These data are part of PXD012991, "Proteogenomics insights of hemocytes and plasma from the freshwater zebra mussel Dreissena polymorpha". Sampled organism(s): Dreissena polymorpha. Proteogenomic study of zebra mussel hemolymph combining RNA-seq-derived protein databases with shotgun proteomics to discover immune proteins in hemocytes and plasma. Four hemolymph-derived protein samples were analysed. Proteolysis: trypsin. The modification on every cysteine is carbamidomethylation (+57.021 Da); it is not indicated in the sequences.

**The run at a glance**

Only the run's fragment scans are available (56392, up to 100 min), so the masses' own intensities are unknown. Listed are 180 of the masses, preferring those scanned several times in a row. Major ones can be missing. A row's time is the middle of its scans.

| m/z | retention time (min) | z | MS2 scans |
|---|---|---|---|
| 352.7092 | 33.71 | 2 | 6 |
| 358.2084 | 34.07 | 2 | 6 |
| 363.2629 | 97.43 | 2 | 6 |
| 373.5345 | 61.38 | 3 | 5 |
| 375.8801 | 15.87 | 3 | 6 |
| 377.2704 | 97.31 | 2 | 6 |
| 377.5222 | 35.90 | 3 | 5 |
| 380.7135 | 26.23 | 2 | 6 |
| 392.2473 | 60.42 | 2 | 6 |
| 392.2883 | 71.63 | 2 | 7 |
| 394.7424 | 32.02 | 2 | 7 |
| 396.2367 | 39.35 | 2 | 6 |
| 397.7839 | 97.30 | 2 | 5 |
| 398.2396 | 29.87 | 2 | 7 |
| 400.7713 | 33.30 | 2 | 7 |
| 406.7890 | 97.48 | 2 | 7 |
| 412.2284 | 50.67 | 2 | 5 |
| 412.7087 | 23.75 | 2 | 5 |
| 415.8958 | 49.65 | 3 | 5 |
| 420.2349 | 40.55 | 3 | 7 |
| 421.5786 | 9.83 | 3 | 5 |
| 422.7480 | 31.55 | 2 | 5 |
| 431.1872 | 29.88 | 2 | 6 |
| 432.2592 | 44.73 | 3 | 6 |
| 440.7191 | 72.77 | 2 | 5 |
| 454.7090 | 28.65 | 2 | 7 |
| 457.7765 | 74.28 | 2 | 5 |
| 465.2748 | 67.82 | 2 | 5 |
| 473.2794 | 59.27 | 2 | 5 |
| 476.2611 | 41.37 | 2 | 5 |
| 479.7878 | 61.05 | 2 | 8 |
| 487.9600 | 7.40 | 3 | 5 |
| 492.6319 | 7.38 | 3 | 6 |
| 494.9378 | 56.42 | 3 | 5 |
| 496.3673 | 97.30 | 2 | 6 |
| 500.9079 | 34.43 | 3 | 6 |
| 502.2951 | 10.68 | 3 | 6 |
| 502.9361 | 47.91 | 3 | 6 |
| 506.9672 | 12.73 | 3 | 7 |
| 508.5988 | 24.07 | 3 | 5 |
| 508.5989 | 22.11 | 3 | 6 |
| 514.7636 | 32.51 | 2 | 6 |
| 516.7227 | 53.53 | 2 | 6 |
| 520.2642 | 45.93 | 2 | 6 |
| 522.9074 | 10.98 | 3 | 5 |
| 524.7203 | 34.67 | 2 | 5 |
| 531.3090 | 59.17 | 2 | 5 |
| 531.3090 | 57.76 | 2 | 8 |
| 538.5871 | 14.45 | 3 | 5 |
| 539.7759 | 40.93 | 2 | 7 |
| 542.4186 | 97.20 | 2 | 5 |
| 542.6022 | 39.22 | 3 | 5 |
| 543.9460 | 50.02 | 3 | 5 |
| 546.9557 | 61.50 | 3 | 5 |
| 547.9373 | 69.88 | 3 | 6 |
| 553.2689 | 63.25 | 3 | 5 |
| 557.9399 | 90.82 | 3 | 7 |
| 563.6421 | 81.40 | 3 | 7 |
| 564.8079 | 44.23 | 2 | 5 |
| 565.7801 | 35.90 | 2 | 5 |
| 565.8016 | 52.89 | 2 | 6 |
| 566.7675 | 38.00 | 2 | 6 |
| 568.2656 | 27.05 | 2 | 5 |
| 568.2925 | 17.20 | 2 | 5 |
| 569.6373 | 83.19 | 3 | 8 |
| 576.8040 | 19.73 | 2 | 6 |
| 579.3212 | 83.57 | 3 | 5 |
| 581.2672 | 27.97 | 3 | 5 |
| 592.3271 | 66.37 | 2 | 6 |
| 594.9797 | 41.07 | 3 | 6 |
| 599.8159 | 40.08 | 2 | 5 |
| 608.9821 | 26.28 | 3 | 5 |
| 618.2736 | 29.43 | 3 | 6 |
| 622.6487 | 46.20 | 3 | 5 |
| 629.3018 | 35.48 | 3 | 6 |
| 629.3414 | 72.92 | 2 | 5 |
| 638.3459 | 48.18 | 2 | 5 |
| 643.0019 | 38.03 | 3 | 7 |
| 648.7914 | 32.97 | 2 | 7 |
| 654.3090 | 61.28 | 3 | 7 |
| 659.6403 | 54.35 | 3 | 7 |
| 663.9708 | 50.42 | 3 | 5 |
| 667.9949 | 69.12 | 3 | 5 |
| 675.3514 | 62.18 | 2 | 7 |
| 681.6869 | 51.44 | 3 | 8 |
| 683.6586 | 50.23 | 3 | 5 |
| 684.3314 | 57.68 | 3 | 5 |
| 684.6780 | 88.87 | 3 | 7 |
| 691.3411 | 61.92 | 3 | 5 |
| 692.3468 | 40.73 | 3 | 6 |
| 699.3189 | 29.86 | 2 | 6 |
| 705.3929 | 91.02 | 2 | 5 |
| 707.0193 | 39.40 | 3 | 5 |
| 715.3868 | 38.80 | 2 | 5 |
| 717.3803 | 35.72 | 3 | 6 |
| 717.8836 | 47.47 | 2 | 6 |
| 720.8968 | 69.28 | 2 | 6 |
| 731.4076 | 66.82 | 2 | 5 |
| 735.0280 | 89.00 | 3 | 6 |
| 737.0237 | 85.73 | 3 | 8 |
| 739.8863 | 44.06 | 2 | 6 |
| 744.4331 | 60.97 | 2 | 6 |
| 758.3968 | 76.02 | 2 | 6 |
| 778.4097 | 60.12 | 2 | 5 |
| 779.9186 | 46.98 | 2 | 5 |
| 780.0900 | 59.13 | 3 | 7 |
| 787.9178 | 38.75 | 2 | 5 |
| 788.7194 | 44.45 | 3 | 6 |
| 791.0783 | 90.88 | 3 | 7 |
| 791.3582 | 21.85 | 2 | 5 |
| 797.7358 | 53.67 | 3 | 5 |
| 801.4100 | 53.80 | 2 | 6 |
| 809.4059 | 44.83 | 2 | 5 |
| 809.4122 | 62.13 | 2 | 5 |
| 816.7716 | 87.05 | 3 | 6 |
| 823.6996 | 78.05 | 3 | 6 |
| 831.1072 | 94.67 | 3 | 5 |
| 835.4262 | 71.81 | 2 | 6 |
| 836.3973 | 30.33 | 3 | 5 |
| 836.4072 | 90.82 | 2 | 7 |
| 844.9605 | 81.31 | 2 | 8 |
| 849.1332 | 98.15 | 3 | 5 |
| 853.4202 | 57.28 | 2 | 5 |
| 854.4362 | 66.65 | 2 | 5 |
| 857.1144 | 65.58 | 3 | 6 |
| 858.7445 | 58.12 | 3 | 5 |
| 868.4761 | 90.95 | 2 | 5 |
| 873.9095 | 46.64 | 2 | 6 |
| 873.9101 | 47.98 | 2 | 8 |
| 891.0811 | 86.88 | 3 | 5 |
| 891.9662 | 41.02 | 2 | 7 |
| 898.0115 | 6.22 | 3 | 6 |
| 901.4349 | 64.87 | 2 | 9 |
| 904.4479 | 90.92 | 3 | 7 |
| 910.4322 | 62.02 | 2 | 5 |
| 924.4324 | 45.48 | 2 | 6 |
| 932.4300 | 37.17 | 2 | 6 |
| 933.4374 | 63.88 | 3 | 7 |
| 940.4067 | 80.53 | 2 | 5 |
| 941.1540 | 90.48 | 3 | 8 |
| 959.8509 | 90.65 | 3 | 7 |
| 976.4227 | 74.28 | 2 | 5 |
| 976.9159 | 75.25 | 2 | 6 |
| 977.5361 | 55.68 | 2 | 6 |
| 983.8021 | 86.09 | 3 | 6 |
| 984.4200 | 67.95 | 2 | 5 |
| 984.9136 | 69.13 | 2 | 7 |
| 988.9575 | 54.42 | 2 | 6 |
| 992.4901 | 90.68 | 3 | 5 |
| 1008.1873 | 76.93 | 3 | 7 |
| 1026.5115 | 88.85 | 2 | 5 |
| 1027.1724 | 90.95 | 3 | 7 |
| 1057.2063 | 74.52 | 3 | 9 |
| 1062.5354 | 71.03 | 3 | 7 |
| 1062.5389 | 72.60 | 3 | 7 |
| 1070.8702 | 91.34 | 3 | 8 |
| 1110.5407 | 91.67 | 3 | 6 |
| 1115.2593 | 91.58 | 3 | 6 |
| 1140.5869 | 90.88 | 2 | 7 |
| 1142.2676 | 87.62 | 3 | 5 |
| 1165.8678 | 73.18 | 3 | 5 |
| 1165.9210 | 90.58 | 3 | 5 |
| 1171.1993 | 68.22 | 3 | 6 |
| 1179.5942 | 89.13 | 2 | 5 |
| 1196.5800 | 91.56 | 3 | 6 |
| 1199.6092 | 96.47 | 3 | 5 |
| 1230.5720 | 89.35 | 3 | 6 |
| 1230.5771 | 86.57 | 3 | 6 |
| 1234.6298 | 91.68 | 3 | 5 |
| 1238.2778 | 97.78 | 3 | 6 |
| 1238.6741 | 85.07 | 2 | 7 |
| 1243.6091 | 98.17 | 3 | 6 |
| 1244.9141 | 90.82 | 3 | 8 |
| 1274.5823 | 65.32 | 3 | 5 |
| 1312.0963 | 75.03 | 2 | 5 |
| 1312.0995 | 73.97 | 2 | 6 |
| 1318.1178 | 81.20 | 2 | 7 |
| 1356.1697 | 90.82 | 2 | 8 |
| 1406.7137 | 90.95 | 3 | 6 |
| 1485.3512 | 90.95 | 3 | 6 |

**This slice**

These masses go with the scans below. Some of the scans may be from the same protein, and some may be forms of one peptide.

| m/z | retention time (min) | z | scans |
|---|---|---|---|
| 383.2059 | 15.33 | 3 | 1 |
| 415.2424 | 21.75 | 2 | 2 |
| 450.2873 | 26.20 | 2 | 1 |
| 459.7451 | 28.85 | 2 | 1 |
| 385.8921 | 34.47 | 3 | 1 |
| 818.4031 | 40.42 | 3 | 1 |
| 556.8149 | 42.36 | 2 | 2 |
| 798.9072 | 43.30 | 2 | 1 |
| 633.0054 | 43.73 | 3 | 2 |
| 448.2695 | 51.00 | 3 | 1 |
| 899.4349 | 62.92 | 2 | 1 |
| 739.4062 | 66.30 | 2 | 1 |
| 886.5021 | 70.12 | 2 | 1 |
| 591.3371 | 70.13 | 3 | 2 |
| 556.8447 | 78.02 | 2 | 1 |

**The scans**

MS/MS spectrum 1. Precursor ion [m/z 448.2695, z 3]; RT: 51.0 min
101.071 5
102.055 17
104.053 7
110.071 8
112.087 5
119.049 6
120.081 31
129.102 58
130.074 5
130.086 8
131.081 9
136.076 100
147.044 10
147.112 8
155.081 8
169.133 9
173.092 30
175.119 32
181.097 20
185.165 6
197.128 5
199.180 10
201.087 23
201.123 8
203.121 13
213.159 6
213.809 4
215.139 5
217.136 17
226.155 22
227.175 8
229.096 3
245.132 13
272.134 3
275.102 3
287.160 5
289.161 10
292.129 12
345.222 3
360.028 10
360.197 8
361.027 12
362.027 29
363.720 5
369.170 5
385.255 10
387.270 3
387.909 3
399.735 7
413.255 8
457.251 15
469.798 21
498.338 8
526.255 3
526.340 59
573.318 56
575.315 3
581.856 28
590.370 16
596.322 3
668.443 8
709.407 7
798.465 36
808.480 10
Sequence: YQLLVLRPGQR
Assignment confidence: very high
Assignments:
m/z 101.071: imm(Q)
m/z 112.087: imm(R-NH3)
m/z 136.076: imm(Y)
m/z 175.119: y1
m/z 275.102: b2-NH3
m/z 292.129: b2
m/z 360.197: y3
m/z 363.720: y6++
m/z 413.255: y7++
m/z 457.251: y4
m/z 469.798: y8++
m/z 526.340: y9++
m/z 581.856: y10-NH3++
m/z 590.370: y10++
m/z 596.322: y5-NH3
m/z 709.407: y6-NH3
m/z 808.480: y7-NH3

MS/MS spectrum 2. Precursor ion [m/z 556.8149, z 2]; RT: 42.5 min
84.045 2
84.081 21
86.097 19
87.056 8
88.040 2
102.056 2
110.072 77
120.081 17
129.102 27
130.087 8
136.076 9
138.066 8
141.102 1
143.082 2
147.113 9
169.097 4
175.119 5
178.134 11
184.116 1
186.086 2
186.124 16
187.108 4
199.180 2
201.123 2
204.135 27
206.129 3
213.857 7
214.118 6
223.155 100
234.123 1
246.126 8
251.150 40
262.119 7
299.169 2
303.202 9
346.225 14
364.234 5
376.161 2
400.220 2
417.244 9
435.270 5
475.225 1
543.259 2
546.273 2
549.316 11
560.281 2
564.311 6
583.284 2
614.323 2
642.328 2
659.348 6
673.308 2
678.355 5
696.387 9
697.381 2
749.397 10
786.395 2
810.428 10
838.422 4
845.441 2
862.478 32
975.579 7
Sequence: HILANFNVGK
Assignment confidence: very high
Assignments:
m/z 84.081: imm(K-NH3)
m/z 86.097: imm(L/I)
m/z 87.056: imm(N)
m/z 110.072: imm(H)
m/z 120.081: imm(F)
m/z 129.102: y1-H2O
m/z 130.087: y1-NH3
m/z 147.113: y1
m/z 186.086: internal AN
m/z 186.124: y2-H2O
m/z 187.108: y2-NH3
m/z 204.135: y2
m/z 214.118: internal NV
m/z 223.155: a2
m/z 234.123: internal NF-CO
m/z 251.150: b2
m/z 262.119: internal NF
m/z 299.169: internal LAN
m/z 303.202: y3
m/z 346.225: b3-H2O
m/z 364.234: b3
m/z 376.161: internal NFN
m/z 400.220: y4-NH3
m/z 417.244: y4
m/z 435.270: b4
m/z 549.316: b5
m/z 564.311: y5
m/z 678.355: y6
m/z 696.387: b6
m/z 749.397: y7
m/z 810.428: b7
m/z 845.441: y8-NH3
m/z 862.478: y8
m/z 975.579: y9

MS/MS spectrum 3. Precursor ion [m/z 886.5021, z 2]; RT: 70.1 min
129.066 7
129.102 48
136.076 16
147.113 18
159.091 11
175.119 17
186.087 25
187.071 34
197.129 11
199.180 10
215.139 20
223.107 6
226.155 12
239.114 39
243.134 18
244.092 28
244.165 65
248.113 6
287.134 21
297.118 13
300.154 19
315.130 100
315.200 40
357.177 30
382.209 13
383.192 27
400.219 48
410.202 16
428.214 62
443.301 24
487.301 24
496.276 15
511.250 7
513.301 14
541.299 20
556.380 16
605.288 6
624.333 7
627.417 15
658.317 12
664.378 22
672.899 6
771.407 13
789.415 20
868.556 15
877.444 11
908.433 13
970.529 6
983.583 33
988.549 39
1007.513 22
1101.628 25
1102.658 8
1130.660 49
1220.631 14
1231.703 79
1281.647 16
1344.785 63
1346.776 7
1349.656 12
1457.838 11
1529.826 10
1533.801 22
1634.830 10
Sequence: AGGEILTFDQLALKAPK
Assignment confidence: very high
Assignments:
m/z 129.066: b2
m/z 129.102: y1-H2O
m/z 147.113: y1
m/z 186.087: b3
m/z 187.071: internal GE
m/z 197.129: internal LT-H2O
m/z 215.139: internal LT
m/z 226.155: y2-H2O
m/z 243.134: internal EI
m/z 244.092: internal DQ
m/z 244.165: y2
m/z 287.134: a4
m/z 297.118: b4-H2O
m/z 300.154: internal GEI
m/z 315.130: b4
m/z 315.200: y3
m/z 357.177: internal DQL
m/z 400.219: a5
m/z 410.202: b5-H2O
m/z 428.214: b5
m/z 443.301: y4
m/z 513.301: a6
m/z 541.299: b6
m/z 556.380: y5
m/z 624.333: b7-H2O
m/z 627.417: y6
m/z 664.378: y12-NH3++
m/z 672.899: y12++
m/z 771.407: b8-H2O
m/z 789.415: b8
m/z 868.556: y8
m/z 983.583: y9
m/z 1130.660: y10
m/z 1231.703: y11
m/z 1344.785: y12

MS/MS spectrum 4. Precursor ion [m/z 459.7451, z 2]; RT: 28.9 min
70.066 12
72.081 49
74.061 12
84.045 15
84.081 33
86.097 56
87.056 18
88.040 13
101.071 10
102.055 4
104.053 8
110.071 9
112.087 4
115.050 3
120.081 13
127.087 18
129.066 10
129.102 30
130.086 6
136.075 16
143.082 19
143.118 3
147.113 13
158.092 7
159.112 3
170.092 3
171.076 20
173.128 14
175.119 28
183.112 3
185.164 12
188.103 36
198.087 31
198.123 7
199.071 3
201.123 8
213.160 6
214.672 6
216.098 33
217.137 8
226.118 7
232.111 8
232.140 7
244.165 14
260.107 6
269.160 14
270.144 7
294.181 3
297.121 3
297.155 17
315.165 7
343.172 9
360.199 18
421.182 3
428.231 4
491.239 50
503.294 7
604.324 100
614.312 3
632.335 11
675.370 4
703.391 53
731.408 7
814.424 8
Sequence: NTVLMQGR
Assignment confidence: very high
Assignments:
m/z 72.081: imm(V)
m/z 74.061: imm(T)
m/z 84.045: imm(Q-NH3)
m/z 86.097: imm(L/I)
m/z 87.056: a1
m/z 101.071: imm(Q)
m/z 104.053: imm(M)
m/z 112.087: imm(R-NH3)
m/z 158.092: y1-NH3
m/z 173.128: internal TV-CO
m/z 175.119: y1
m/z 183.112: internal TV-H2O
m/z 185.164: internal VL-CO
m/z 188.103: a2
m/z 198.087: b2-H2O
m/z 199.071: b2-NH3
m/z 201.123: internal TV
m/z 213.160: internal VL
m/z 216.098: b2
m/z 232.111: internal MQ-CO
m/z 232.140: y2
m/z 260.107: internal MQ
m/z 297.155: b3-H2O
m/z 315.165: b3
m/z 343.172: y3-NH3
m/z 360.199: y3
m/z 491.239: y4
m/z 604.324: y5
m/z 703.391: y6

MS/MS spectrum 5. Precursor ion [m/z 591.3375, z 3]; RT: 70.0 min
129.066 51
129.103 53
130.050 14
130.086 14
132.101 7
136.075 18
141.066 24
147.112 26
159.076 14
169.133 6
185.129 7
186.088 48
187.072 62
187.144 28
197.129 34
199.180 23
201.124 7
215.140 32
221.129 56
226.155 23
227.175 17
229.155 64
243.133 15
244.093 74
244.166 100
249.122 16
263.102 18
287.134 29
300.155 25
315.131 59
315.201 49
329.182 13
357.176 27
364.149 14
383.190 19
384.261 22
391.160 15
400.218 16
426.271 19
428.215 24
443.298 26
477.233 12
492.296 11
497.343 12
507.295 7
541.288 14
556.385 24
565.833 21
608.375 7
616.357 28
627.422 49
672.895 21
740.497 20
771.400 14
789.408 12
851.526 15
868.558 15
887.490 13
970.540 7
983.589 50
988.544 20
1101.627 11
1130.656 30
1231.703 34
The same neutral mass as scan 3, in a different charge state and at about the same time. Shared peaks include that scan's y4, y5, y6, y8, y9, y10, y11 and y12++.
Sequence: AGGEILTFDQLALKAPK
Assignment confidence: very high
Assignments:
m/z 129.066: b2
m/z 129.103: y1-H2O
m/z 130.086: y1-NH3
m/z 147.112: y1
m/z 159.076: internal GE-CO
m/z 185.129: internal LA
m/z 186.088: b3
m/z 187.072: internal GE
m/z 187.144: internal LT-CO
m/z 197.129: internal LT-H2O
m/z 199.180: internal IL-CO
m/z 215.140: internal LT
m/z 221.129: internal TF-CO
m/z 226.155: y2-H2O
m/z 227.175: internal IL
m/z 243.133: internal EI
m/z 244.093: internal DQ
m/z 244.166: y2
m/z 249.122: internal TF
m/z 263.102: internal FD
m/z 287.134: a4
m/z 300.155: internal GEI
m/z 315.131: b4
m/z 315.201: y3
m/z 357.176: internal DQL
m/z 364.149: internal TFD
m/z 384.261: internal ALKA
m/z 391.160: internal FDQ
m/z 400.218: a5
m/z 426.271: y4-NH3
m/z 428.215: b5
m/z 443.298: y4
m/z 477.233: internal LTFD
m/z 492.296: y9++
m/z 541.288: b6
m/z 556.385: y5
m/z 565.833: y10++
m/z 616.357: y11++
m/z 627.422: y6
m/z 672.895: y12++
m/z 740.497: y7
m/z 771.400: b8-H2O
m/z 789.408: b8
m/z 851.526: y8-NH3
m/z 868.558: y8
m/z 983.589: y9
m/z 1130.656: y10
m/z 1231.703: y11

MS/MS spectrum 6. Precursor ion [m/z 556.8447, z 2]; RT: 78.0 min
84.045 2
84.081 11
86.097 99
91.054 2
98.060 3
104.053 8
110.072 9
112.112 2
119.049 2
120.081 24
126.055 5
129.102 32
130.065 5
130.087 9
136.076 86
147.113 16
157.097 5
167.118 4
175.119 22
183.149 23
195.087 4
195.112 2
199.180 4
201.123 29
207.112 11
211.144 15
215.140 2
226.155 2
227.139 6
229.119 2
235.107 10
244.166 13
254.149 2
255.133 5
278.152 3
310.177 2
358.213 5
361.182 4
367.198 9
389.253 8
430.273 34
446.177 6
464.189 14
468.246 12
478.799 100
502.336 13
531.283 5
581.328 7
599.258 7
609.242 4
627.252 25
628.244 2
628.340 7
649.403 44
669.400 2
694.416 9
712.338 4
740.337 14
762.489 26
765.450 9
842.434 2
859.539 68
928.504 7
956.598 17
Sequence: GVPPLFITLR
Assignment confidence: very high
Assignments:
m/z 86.097: imm(L/I)
m/z 120.081: imm(F)
m/z 129.102: a2
m/z 157.097: b2
m/z 167.118: internal PP-CO
m/z 175.119: y1
m/z 183.149: internal PL-CO
m/z 195.112: internal PP
m/z 211.144: internal PL
m/z 215.140: internal IT
m/z 226.155: a3
m/z 254.149: b3
m/z 358.213: internal PLF
m/z 389.253: y3
m/z 430.273: y7++
m/z 478.799: y8++
m/z 502.336: y4
m/z 649.403: y5
m/z 669.400: internal PPLFIT
m/z 762.489: y6
m/z 859.539: y7
m/z 956.598: y8
Likely interfering peptide: HGGPDYIYALLTGYK (3+, m/z 556.62): y1 147.113, b2 195.087, y2 310.177, y3 367.198, b5 464.189, y4 468.246, y5 581.328, b6 627.252, y6 694.416, b7 740.337, y7 765.450

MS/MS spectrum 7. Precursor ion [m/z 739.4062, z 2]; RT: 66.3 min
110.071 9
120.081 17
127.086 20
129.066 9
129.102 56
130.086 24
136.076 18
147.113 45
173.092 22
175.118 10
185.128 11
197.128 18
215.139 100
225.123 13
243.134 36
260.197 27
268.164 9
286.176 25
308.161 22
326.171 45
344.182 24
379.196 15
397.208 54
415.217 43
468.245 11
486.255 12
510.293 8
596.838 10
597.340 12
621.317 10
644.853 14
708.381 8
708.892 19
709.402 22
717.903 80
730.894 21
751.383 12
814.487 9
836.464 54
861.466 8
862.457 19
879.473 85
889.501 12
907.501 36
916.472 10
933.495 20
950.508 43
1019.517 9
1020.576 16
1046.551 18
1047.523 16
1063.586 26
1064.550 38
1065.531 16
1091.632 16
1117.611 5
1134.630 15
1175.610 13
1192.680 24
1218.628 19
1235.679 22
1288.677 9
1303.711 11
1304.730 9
Sequence: TELAISQFREKR
Assignment confidence: high
Assignments:
m/z 120.081: imm(F)
m/z 175.118: y1
m/z 326.171: b3-H2O
m/z 344.182: b3
m/z 397.208: b4-H2O
m/z 415.217: b4
m/z 510.293: b5-H2O
m/z 730.894: parent-NH3++
m/z 933.495: y7-NH3
m/z 950.508: y7
m/z 1046.551: b9
m/z 1063.586: y8
m/z 1117.611: y9-NH3
m/z 1134.630: y9
m/z 1175.610: b10
m/z 1303.711: b11

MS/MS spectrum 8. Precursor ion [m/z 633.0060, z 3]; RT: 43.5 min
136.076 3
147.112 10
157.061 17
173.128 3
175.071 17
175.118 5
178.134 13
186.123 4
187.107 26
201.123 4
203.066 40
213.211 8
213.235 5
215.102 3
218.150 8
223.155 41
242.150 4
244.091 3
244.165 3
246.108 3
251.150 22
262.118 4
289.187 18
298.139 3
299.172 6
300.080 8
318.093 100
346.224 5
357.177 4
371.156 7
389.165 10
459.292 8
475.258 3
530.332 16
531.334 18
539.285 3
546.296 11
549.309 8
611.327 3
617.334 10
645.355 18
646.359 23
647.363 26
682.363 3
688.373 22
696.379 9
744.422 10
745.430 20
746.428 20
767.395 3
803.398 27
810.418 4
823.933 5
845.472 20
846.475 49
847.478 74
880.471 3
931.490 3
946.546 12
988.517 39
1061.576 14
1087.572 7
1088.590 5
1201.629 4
Relative to scan 2, the neutral mass is about 784.38 Da heavier. The peaks in common include that scan's b2, b5, b6 and b7. Shifted by that mass: scan 2's y1 to 931.490 (y9 here), y2 to 988.517 (y10 here), y3 to 1087.572 (y11 here), y4 to 1201.629 (y12 here).
Sequence: HILANFNVGKDAAAVNSR
Assignment confidence: very high
Assignments:
m/z 175.118: y1
m/z 223.155: a2
m/z 242.150: internal AAV
m/z 251.150: b2
m/z 299.172: internal LAN
m/z 346.224: b3-H2O
m/z 475.258: y4
m/z 539.285: b10-NH3++
m/z 546.296: y5
m/z 549.309: b5
m/z 617.334: y6
m/z 688.373: y7
m/z 696.379: b6
m/z 767.395: y15++
m/z 803.398: y8
m/z 810.418: b7
m/z 823.933: y16++
m/z 880.471: y17++
m/z 931.490: y9
m/z 988.517: y10
m/z 1087.572: y11
m/z 1201.629: y12

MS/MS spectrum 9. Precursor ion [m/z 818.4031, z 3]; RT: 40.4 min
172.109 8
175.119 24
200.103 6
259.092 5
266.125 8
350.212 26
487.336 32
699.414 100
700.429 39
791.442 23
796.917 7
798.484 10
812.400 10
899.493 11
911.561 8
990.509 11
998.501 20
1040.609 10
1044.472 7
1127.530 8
Sequence: QAEQGDQDGPKEEELVPDKLAR via the M+1 peak
Assignment confidence: high
Assignments:
m/z 172.109: a2
m/z 175.119: y1
m/z 200.103: b2
m/z 259.092: internal EE
m/z 350.212: y6++
m/z 487.336: y4
m/z 699.414: y6
m/z 798.484: y7
m/z 812.400: parent-NH3+++
m/z 911.561: y8
m/z 998.501: y18++
m/z 1040.609: y9

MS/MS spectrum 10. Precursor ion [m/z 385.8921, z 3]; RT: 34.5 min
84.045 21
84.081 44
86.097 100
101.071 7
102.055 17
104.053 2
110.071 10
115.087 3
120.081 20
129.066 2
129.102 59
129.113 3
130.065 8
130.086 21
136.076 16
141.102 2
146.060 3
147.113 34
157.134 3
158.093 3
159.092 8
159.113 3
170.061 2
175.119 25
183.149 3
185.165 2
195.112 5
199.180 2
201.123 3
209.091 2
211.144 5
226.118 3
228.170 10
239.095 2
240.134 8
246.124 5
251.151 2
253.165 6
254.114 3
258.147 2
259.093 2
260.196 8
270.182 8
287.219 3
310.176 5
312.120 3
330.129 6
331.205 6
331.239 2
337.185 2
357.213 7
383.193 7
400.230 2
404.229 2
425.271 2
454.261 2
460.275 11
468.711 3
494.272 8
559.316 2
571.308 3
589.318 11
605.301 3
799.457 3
Sequence: VKEPLEEAIK
Assignment confidence: very high
Assignments:
m/z 84.045: imm(E-H2O)
m/z 84.081: imm(K-NH3)
m/z 86.097: imm(L/I)
m/z 102.055: imm(E)
m/z 129.102: y1-H2O
m/z 130.086: y1-NH3
m/z 147.113: y1
m/z 211.144: b2-NH3
m/z 228.170: b2
m/z 260.196: y2
m/z 312.120: internal EEA-H2O
m/z 330.129: internal EEA
m/z 357.213: b3
m/z 400.230: y7++
m/z 454.261: b4
m/z 460.275: y4
m/z 571.308: y5-H2O
m/z 589.318: y5
m/z 799.457: y7

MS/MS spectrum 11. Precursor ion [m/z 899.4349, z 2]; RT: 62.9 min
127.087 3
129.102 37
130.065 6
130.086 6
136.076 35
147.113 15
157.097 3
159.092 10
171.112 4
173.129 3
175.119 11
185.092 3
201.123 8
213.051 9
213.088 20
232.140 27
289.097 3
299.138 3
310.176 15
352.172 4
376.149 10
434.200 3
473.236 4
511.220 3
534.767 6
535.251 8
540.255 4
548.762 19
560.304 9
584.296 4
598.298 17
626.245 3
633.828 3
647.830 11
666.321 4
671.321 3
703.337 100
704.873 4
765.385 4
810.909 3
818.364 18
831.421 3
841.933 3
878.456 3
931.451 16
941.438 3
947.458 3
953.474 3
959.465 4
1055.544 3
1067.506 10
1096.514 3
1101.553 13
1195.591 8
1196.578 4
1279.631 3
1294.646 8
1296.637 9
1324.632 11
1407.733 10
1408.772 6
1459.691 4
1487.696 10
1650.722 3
Sequence: DLIDRNPENWAYYK via the M+1 peak
Assignment confidence: moderate
Assignments:
m/z 129.102: y1-H2O
m/z 130.086: y1-NH3
m/z 136.076: imm(Y)
m/z 147.113: y1
m/z 159.092: imm(W)
m/z 201.123: a2
m/z 310.176: y2
m/z 473.236: y3
m/z 953.474: b8
m/z 1067.506: b9
m/z 1296.637: a11
m/z 1324.632: b11
m/z 1459.691: a12
m/z 1487.696: b12
m/z 1650.722: b13

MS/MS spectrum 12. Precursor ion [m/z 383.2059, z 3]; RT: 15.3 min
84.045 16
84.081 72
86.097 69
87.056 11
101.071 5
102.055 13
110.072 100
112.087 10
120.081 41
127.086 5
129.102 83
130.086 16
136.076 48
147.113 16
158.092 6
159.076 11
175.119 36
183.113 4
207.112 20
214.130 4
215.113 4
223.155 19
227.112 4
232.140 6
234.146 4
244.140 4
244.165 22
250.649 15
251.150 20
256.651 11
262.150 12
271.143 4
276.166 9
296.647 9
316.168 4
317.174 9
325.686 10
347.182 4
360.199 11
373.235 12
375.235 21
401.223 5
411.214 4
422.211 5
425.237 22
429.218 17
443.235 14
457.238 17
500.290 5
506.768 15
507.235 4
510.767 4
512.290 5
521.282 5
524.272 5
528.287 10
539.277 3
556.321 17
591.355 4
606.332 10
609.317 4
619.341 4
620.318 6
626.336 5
Compared with scan 4, the neutral mass is about 229.12 Da heavier. The peaks in common include that scan's y1, y2 and y3.
Sequence: GRNTVLM(+15.99)QGR
Assignment confidence: very high
Assignments:
m/z 84.045: imm(Q-NH3)
m/z 86.097: imm(L/I)
m/z 87.056: imm(N)
m/z 101.071: imm(Q)
m/z 112.087: imm(R-NH3)
m/z 158.092: y1-NH3
m/z 175.119: y1
m/z 214.130: b2
m/z 215.113: b4++
m/z 232.140: y2
m/z 360.199: y3
m/z 401.223: a4
m/z 411.214: b4-H2O
m/z 429.218: b4
m/z 443.235: y4-CH4SO
m/z 500.290: a5
m/z 507.235: y4
m/z 528.287: b5
m/z 556.321: y5-CH4SO
m/z 620.318: y5

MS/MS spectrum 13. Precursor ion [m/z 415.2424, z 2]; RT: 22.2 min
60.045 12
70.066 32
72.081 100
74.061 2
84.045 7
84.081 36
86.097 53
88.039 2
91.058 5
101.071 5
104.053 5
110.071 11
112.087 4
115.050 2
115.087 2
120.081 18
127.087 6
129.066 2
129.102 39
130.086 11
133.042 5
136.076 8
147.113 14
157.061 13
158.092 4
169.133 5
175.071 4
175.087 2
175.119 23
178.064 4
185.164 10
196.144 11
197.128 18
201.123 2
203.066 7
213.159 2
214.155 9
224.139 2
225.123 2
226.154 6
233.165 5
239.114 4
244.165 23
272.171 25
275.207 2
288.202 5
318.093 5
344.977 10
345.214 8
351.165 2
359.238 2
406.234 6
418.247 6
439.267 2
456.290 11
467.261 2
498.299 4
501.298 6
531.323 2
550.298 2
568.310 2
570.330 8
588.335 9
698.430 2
Sequence: QLSGVTPK
Assignment confidence: high
Assignments:
m/z 60.045: imm(S)
m/z 70.066: imm(P)
m/z 72.081: imm(V)
m/z 74.061: imm(T)
m/z 84.045: imm(Q-NH3)
m/z 84.081: imm(K-NH3)
m/z 86.097: imm(L/I)
m/z 101.071: a1
m/z 129.102: y1-H2O
m/z 130.086: y1-NH3
m/z 147.113: y1
m/z 201.123: internal LS
m/z 214.155: a2
m/z 224.139: b2-H2O
m/z 225.123: b2-NH3
m/z 226.154: y2-H2O
m/z 244.165: y2
m/z 345.214: y3
m/z 406.234: parent-H2O++
m/z 467.261: b5-H2O
m/z 501.298: y5
m/z 568.310: b6-H2O
m/z 570.330: y6-H2O
m/z 588.335: y6

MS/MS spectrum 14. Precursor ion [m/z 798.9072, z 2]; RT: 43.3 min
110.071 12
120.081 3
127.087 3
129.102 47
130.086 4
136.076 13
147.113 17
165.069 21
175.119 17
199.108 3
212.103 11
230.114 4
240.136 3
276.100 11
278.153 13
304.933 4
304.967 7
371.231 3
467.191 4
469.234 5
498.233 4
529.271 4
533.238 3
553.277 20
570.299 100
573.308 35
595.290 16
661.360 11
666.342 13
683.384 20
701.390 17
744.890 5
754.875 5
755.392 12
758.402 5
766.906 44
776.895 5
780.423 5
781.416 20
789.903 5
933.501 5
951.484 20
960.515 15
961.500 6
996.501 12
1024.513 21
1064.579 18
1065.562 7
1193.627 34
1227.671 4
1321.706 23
Sequence: unidentified

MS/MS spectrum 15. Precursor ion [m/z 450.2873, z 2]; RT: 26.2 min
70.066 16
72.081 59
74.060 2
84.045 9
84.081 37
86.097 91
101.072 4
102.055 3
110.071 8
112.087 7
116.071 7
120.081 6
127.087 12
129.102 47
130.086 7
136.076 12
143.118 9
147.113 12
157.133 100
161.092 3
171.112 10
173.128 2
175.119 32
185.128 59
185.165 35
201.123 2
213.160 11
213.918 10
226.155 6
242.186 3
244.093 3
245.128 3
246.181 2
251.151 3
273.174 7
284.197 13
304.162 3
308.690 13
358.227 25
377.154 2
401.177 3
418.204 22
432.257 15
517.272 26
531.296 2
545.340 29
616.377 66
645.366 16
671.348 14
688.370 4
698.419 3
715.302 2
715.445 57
Sequence: AIVALKER
Assignment confidence: very high
Assignments:
m/z 72.081: imm(V)
m/z 84.045: imm(E-H2O)
m/z 84.081: imm(K-NH3)
m/z 86.097: imm(L/I)
m/z 102.055: imm(E)
m/z 112.087: imm(R-NH3)
m/z 143.118: internal VA-CO
m/z 157.133: a2
m/z 171.112: internal VA
m/z 175.119: y1
m/z 185.128: b2
m/z 185.165: internal IV-CO
m/z 213.160: internal IV
m/z 242.186: internal LK
m/z 273.174: y4++
m/z 284.197: b3
m/z 304.162: y2
m/z 308.690: y5++
m/z 358.227: y6++
m/z 432.257: y3
m/z 545.340: y4
m/z 616.377: y5
m/z 698.419: y6-NH3
m/z 715.445: y6

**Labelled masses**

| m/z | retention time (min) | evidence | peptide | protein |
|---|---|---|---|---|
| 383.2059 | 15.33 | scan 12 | GRNTVLM(+15.99)QGR | Large ribosomal subunit protein uL15/eL18 domain-containing protein (A0A9D4MBF6) |
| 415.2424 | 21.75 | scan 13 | QLSGVTPK | N-alpha-acetyltransferase 15, NatA auxiliary subunit (A0A9D4IN35) |
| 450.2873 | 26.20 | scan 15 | AIVALKER | H15 domain-containing protein (A0A9D4KCB9) |
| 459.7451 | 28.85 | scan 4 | NTVLMQGR | Large ribosomal subunit protein uL15/eL18 domain-containing protein (A0A9D4MBF6) |
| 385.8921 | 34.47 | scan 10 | VKEPLEEAIK | N-alpha-acetyltransferase 15, NatA auxiliary subunit (A0A9D4IN35) |
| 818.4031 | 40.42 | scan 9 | QAEQGDQDGPKEEELVPDKLAR via the M+1 peak | N-alpha-acetyltransferase 15, NatA auxiliary subunit (A0A9D4IN35) |
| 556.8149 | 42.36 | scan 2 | HILANFNVGK | H15 domain-containing protein (A0A9D4KCB9) |
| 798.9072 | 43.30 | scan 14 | unknown | - |
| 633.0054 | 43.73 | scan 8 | HILANFNVGKDAAAVNSR | H15 domain-containing protein (A0A9D4KCB9) |
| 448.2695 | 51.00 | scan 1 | YQLLVLRPGQR | N-alpha-acetyltransferase 15, NatA auxiliary subunit (A0A9D4IN35) |
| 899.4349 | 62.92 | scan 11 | DLIDRNPENWAYYK via the M+1 peak (uncertain) | N-alpha-acetyltransferase 15, NatA auxiliary subunit (A0A9D4IN35), if the peptide is right |
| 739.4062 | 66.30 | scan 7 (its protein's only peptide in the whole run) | TELAISQFREKR | C2H2-type domain-containing protein (A0A9D4EFK2) (rests on one peptide) |
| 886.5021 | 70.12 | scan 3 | AGGEILTFDQLALKAPK | Large ribosomal subunit protein uL15/eL18 domain-containing protein (A0A9D4MBF6) |
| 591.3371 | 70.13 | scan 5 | AGGEILTFDQLALKAPK | Large ribosomal subunit protein uL15/eL18 domain-containing protein (A0A9D4MBF6) |
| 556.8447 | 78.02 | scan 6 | GVPPLFITLR | N-alpha-acetyltransferase 15, NatA auxiliary subunit (A0A9D4IN35) |

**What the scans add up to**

- Scans 1, 6, 9, 10 and 13: 5 peptides of N-alpha-acetyltransferase 15, NatA auxiliary subunit (DPMN_159697, A0A9D4IN35). These scans cover residues 4-14, 185-194, 492-523 and 661-668 of its 724 residues. Scan 11 may belong here too.
- Scans 2, 8 and 15: 3 peptides of H15 domain-containing protein (DPMN_110414, A0A9D4KCB9). These scans cover residues 35-42 and 53-70 of its 192 residues.
- Scans 3, 4, 5 and 12: 3 peptides of Large ribosomal subunit protein uL15/eL18 domain-containing protein (DPMN_035853, A0A9D4MBF6). These scans cover residues 116-142 of its 188 residues.